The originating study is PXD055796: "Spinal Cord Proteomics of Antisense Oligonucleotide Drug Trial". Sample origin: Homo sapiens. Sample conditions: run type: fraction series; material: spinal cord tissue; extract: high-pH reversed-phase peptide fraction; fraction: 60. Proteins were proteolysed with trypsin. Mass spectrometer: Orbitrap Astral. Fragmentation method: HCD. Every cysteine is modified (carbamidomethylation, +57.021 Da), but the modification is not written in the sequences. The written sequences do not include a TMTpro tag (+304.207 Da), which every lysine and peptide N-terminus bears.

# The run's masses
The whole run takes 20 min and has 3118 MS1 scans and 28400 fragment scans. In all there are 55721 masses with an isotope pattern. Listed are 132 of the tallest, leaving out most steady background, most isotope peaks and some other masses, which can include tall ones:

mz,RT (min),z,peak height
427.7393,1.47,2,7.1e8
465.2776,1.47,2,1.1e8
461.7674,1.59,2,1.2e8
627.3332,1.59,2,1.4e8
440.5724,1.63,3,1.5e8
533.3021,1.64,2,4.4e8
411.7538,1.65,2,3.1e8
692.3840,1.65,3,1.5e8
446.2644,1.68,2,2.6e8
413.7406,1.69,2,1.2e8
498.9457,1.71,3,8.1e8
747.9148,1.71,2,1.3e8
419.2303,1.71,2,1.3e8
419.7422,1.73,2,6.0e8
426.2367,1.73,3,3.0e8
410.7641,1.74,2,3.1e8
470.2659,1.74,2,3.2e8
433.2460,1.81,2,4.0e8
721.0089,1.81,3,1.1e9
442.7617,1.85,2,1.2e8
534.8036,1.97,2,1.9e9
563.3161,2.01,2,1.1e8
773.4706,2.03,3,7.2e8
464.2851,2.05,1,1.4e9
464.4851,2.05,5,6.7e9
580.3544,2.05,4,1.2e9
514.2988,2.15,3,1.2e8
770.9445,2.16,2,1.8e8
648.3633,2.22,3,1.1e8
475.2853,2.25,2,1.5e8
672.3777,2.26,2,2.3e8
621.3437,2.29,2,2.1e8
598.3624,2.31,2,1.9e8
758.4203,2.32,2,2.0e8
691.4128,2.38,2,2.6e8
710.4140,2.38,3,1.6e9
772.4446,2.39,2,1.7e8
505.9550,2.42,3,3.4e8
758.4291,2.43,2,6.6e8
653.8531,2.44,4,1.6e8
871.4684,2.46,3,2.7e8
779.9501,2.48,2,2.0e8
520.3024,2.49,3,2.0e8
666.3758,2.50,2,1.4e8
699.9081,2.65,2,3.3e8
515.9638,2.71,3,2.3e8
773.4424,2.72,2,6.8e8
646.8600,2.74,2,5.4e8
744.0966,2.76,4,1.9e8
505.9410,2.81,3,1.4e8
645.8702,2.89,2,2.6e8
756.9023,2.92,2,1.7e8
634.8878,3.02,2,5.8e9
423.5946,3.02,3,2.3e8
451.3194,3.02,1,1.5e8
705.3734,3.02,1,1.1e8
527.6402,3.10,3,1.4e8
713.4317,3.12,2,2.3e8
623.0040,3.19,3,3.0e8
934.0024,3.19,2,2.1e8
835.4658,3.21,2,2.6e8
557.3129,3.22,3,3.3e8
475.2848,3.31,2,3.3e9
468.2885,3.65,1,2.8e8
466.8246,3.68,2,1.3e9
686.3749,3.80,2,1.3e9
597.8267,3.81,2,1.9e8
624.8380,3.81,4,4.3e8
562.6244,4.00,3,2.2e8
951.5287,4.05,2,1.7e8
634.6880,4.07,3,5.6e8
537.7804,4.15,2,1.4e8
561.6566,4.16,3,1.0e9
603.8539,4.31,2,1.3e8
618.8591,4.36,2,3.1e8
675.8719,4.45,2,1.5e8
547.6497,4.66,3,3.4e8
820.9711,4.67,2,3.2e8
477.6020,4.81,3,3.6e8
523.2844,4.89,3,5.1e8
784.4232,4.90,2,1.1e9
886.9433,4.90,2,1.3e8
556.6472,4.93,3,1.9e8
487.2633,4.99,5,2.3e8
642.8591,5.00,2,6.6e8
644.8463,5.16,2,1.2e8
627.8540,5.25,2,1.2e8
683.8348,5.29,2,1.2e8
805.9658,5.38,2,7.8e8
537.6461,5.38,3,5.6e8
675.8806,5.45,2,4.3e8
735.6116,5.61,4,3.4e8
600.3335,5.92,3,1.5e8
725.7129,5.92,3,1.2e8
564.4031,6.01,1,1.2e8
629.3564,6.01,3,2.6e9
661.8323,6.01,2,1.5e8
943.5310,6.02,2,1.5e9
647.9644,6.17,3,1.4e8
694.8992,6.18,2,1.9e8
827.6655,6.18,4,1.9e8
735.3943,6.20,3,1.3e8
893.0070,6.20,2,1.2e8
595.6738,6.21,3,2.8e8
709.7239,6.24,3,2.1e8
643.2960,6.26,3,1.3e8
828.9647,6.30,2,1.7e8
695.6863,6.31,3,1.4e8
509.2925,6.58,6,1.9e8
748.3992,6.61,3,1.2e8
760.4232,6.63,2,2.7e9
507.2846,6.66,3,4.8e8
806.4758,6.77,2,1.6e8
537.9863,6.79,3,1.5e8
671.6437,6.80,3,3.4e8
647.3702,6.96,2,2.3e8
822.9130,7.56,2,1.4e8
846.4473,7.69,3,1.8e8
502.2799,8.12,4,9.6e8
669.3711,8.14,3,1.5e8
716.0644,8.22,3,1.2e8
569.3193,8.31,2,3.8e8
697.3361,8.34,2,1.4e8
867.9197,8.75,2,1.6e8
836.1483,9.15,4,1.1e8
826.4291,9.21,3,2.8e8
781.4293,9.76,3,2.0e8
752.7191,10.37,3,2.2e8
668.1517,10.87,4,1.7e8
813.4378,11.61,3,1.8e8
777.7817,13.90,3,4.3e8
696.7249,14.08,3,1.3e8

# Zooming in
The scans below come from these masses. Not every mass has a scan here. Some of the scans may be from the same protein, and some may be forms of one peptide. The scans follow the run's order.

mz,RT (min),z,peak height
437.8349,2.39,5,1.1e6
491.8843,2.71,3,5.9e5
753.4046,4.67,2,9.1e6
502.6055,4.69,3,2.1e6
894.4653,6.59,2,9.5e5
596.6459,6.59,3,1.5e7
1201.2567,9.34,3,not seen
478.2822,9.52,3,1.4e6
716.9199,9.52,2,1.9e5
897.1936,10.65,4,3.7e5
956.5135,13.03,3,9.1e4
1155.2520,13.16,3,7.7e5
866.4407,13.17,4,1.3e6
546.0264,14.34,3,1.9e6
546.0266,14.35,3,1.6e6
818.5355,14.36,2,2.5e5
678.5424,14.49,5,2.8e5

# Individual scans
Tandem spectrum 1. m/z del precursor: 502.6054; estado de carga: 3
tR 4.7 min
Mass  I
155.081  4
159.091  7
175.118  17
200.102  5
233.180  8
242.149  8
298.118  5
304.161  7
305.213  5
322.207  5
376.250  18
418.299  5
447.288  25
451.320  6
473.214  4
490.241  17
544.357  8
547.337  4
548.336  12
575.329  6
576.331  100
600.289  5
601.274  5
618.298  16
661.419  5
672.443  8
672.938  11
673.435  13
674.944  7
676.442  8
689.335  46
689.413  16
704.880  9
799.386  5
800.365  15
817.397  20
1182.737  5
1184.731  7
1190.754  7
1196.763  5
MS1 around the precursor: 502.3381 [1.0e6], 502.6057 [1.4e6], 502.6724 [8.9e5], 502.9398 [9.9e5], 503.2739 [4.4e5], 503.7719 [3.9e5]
Ion assignments: 175.12 is y1 +R, 304.16 is y2 +E, 490.24 is y3 +W, 618.30 is y4 +Q, 689.34 is y5 +A, 817.40 is y6 +Q, 376.25 is b1 +A, 447.29 is b2 +A, 576.33 is b3 +E, 689.41 is b4 +L, 473.21 is y3-NH3, 600.29 is y4-H2O, 601.27 is y4-NH3, 799.39 is y6-H2O, 800.37 is y6-NH3, 548.34 is a3, 661.42 is a4, 200.10 is int(QA), 242.15 is int(LQ), 159.09 is imm W, 305.21 is intact tag
Putative peptide: AAELQAQWER [99%]

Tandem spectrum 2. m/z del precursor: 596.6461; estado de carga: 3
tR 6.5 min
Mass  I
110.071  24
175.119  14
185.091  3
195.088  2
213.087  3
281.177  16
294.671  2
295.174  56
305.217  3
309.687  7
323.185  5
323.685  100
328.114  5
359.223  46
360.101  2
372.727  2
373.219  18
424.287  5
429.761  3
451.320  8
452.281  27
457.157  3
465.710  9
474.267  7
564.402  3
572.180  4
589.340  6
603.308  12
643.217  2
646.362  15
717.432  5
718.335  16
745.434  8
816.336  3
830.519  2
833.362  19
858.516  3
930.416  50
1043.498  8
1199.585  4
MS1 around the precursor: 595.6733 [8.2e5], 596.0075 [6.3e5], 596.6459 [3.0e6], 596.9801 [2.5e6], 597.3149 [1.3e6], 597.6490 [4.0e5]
Ion assignments: 175.12 is y1 +R, 474.27 is y4 +DAL, 603.31 is y5 +E, 718.34 is y6 +D, 833.36 is y7 +D, 930.42 is y8 +P, 465.71 is y8++, 1043.50 is y9 +L, 1199.59 is y11 +GV, 452.28 is b1 +F, 589.34 is b2 +H, 295.17 is b2++, 646.36 is b3 +G, 323.69 is b3++, 745.43 is b4 +V, 373.22 is b4++, 858.52 is b5 +L, 429.76 is b5++, 816.34 is y7-NH3, 424.29 is a1, 717.43 is a4, 830.52 is a5, 185.09 is int(PD-CO), 195.09 is int(HG), 213.09 is int(PD), 328.11 is int(PDD), 360.10 is int(DDE), 457.16 is int(PDDE), 572.18 is int(PDDED), 643.22 is int(PDDEDA), 110.07 is imm H
Putative peptide: FHGVLPDDEDALR [99%]

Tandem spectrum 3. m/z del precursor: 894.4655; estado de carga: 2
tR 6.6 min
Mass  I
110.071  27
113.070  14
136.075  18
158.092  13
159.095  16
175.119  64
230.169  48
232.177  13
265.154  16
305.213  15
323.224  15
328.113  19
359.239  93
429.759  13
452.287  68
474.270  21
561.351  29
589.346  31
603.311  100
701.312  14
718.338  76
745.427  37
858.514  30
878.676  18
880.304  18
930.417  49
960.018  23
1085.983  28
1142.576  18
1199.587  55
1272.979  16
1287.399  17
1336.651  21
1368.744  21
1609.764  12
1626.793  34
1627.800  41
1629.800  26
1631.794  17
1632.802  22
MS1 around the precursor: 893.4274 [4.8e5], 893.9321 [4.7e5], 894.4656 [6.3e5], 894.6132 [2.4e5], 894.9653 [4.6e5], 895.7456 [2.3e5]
Same neutral mass as scan 2, at another charge and at about the same time. Shared peaks include that scan's b4, b5, y1, y4, y5, y6, y8 and y11.
Ion assignments: 175.12 is y1 +R, 359.24 is y3 +AL, 474.27 is y4 +D, 603.31 is y5 +E, 718.34 is y6 +D, 930.42 is y8 +PD, 1142.58 is y10 +VL, 1199.59 is y11 +G, 1336.65 is y12 +H, 452.29 is b1 +F, 589.35 is b2 +H, 745.43 is b4 +GV, 858.51 is b5 +L, 158.09 is y1-NH3, 701.31 is y6-NH3, 561.35 is a2, 328.11 is int(PDD), 110.07 is imm H, 305.21 is intact tag
Putative peptide: FHGVLPDDEDALR [99%]

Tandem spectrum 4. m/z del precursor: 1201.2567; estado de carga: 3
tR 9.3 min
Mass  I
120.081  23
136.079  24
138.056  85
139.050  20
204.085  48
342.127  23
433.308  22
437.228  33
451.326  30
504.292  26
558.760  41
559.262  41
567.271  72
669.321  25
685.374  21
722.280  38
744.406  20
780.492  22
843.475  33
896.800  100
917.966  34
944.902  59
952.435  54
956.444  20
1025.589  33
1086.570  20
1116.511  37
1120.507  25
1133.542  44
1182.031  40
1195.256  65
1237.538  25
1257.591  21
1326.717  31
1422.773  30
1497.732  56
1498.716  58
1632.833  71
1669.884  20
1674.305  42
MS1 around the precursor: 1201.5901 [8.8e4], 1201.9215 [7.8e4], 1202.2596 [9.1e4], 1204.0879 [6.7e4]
Ion assignments: 451.33 is y1 +K, 843.48 is y4 +NMF, 1326.72 is y8, 1669.88 is y11 +ETI, 1116.51 is b7, 558.76 is b7++, 1497.73 is b11, 433.31 is y1-H2O, 1422.77 is y9-NH3, 1195.26 is p-NH3+++, 120.08 is imm F, 559.26 is b7++ M+1
Putative peptide: AEEHEESQGPVGM(ox)ETETINQQLNMFK isolated at M+1 [45%]; AEEHEESQGP(ox)VGMETETINQQLNMFK isolated at M+1 [5%]

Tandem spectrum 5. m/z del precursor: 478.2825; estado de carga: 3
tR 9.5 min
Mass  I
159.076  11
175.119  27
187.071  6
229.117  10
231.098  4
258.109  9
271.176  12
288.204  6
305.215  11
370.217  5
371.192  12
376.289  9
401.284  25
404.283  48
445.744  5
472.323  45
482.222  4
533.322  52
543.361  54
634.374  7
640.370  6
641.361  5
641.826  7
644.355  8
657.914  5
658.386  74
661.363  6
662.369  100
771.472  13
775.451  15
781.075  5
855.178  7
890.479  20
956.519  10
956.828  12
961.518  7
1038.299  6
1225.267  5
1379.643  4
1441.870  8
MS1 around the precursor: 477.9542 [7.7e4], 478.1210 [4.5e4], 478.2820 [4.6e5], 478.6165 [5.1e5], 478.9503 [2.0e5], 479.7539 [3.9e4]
Ion assignments: 175.12 is y1 +R, 288.20 is y2 +L, 401.28 is y3 +I, 472.32 is y4 +A, 543.36 is y5 +A, 658.39 is y6 +D, 771.47 is y7 +I, 404.28 is b1 +V, 533.32 is b2 +E, 662.37 is b3 +E, 775.45 is b4 +I, 890.48 is b5 +D, 961.52 is b6 +A, 271.18 is y2-NH3, 640.37 is y6-H2O, 641.36 is y6-NH3, 644.36 is b3-H2O, 376.29 is a1, 634.37 is a3, 159.08 is int(DA-CO), 187.07 is int(DA), 229.12 is int(ID), 258.11 is int(DAA), 371.19 is int(IDAA), 305.22 is intact tag
Putative peptide: VEEIDAAILR [99%]

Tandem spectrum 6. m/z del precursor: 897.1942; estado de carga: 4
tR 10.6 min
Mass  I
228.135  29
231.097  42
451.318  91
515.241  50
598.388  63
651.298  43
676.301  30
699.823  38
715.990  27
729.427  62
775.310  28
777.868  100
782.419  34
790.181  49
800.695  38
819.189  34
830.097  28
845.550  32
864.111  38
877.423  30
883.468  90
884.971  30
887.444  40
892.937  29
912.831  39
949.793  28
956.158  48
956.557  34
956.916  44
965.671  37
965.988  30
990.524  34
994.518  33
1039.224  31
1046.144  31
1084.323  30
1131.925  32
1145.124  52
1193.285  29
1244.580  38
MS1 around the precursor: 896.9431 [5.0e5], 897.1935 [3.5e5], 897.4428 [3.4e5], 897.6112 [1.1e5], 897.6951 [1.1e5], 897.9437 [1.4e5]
Ion assignments: 451.32 is y1 +K, 598.39 is y2 +F, 729.43 is y3 +M, 956.56 is y5 +LN, 515.24 is b6++, 1244.58 is b8 +SQ, 651.30 is b9++ +G, 699.82 is b10++ +P, 777.87 is b12++ +VG
Putative peptide: AEEHEESQGPVGMETETINQQLNMFK isolated at M+1 [90%]

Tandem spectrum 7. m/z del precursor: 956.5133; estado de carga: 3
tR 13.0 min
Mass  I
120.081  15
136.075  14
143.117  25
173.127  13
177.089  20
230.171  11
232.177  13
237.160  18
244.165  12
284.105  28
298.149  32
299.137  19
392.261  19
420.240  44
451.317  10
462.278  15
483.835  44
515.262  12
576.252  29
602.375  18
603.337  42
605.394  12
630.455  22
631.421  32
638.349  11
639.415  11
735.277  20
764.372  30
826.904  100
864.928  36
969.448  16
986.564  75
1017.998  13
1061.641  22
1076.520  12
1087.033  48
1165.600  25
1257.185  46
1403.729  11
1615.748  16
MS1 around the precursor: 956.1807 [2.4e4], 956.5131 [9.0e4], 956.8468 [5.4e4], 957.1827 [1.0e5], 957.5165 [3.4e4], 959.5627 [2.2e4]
Ion assignments: 451.32 is y1 +K, 1061.64 is y7, 420.24 is b1 +D, 764.37 is b4 +TQD, 826.90 is b11++, 1018.00 is b15++, 1165.60 is y18-NH3++, 120.08 is imm F
Putative peptide: DTQDFIRDLEDPGIDPSVVK [65%]

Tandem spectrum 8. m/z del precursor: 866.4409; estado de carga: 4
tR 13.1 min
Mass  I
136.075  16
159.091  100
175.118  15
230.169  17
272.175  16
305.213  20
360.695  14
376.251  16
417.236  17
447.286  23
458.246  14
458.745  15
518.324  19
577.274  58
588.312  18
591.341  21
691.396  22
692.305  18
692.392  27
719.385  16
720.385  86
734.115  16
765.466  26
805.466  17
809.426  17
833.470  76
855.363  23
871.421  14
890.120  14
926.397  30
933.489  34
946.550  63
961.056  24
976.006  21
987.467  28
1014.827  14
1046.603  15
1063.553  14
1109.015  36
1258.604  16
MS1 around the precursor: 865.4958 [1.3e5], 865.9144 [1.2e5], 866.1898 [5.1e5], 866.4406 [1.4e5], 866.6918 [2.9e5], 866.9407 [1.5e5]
Ion assignments: 175.12 is y1 +R, 577.27 is y4 +WSE, 692.31 is y5 +D, 855.36 is y6 +Y, 926.40 is y7 +A, 987.47 is y13++, 1109.02 is y15++ +NE, 1258.60 is y17++ +WL, 376.25 is b1 +A, 591.34 is b3 +TN, 720.39 is b4 +E, 833.47 is b5 +L, 946.55 is b6 +I, 961.06 is b11++, 692.39 is a4, 691.40 is int(EKE), 136.08 is imm Y, 159.09 is imm W, 305.21 is intact tag
Putative peptide: ATNELIWLNEKEEEEVAYDWSER isolated at M+1 [99%]

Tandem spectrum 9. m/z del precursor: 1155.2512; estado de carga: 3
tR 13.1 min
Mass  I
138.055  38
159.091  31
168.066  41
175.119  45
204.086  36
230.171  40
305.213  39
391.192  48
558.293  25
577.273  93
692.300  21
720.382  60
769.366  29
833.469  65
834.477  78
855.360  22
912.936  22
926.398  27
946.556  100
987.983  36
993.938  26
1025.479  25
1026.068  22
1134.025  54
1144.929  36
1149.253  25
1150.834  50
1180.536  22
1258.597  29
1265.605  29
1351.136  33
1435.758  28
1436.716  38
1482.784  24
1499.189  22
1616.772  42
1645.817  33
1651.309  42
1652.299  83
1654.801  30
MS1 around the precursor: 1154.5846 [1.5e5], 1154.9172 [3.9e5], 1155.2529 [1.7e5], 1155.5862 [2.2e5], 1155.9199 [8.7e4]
Ion assignments: 175.12 is y1 +R, 391.19 is y3 +SE, 577.27 is y4 +W, 692.30 is y5 +D, 855.36 is y6 +Y, 926.40 is y7 +A, 1025.48 is y8 +V, 1258.60 is y17++, 720.38 is b4, 833.47 is b5 +L, 946.56 is b6 +I, 159.09 is imm W, 305.21 is intact tag, 834.48 is b5 M+1
Putative peptide: ATNELIWLNEKEEEEVAYDWSER isolated at M+2 [90%]

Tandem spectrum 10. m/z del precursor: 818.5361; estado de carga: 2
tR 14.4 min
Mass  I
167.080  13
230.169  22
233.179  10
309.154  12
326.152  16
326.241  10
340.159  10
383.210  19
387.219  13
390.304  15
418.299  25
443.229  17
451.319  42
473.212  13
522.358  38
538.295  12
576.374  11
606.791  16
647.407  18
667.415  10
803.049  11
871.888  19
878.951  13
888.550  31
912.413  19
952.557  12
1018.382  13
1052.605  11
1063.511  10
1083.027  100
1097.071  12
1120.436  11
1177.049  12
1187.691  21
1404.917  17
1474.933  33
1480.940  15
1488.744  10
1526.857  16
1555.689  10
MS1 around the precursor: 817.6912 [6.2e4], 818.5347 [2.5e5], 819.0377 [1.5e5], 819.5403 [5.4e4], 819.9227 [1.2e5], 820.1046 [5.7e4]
Ion assignments: 451.32 is y1 +K, 522.36 is y2 +A, 418.30 is b1 +L, 576.37 is b3 +AS, 647.41 is b4 +A, 888.55 is b7 +LAG, 390.30 is a1
Putative peptide: LASALAGLIAK [99%]

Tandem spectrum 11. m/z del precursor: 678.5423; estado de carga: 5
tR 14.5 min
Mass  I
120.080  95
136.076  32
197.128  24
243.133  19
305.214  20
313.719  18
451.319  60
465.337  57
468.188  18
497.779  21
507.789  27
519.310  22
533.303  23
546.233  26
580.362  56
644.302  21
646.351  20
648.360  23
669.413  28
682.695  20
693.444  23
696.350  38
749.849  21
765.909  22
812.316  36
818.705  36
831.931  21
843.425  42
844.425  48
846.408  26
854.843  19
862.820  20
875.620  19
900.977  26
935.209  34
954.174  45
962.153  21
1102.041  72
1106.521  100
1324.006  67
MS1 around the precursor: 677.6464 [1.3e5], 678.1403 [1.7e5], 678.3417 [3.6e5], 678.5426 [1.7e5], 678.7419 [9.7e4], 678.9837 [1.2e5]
Ion assignments: 451.32 is y1 +K, 580.36 is y2 +E, 693.44 is y3 +L, 696.35 is b3 +FED, 843.43 is b4 +F, 120.08 is imm F, 305.21 is intact tag, 844.43 is b4 M+1
Putative peptide: FEDFLEDSQESQVFSGSDITQLEK isolated at M+2 [60%]

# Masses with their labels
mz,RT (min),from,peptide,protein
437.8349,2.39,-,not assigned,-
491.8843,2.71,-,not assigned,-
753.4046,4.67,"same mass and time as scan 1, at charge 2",AAELQAQWER,SPTBN2
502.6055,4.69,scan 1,AAELQAQWER,SPTBN2
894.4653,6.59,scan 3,FHGVLPDDEDALR,DST
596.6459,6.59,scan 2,FHGVLPDDEDALR,DST
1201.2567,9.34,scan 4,AEEHEESQGPVGM(ox)ETETINQQLNMFK isolated at M+1 (only a guess),"DST, if the peptide is right"
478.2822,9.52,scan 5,VEEIDAAILR,DST
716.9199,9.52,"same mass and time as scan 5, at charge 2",VEEIDAAILR,DST
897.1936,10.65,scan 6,AEEHEESQGPVGMETETINQQLNMFK isolated at M+1,DST
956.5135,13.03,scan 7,DTQDFIRDLEDPGIDPSVVK (uncertain),"DST, if the peptide is right"
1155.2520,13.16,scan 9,ATNELIWLNEKEEEEVAYDWSER isolated at M+2,DST
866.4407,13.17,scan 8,ATNELIWLNEKEEEEVAYDWSER isolated at M+1,DST
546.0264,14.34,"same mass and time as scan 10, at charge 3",LASALAGLIAK,DST
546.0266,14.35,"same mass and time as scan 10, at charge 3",LASALAGLIAK,DST
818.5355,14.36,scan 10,LASALAGLIAK,DST
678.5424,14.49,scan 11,FEDFLEDSQESQVFSGSDITQLEK isolated at M+2 (uncertain),"DST, if the peptide is right"

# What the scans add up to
- Scans 2, 3, 5, 6, 8, 9 and 10: 5 peptides of Dystonin (DST, Q03001). These scans cover residues 708-730, 5300-5325, 5820-5829, 6947-6959 and 7026-7036 of its 7570 residues. Scans 4, 7 and 11 may belong here too.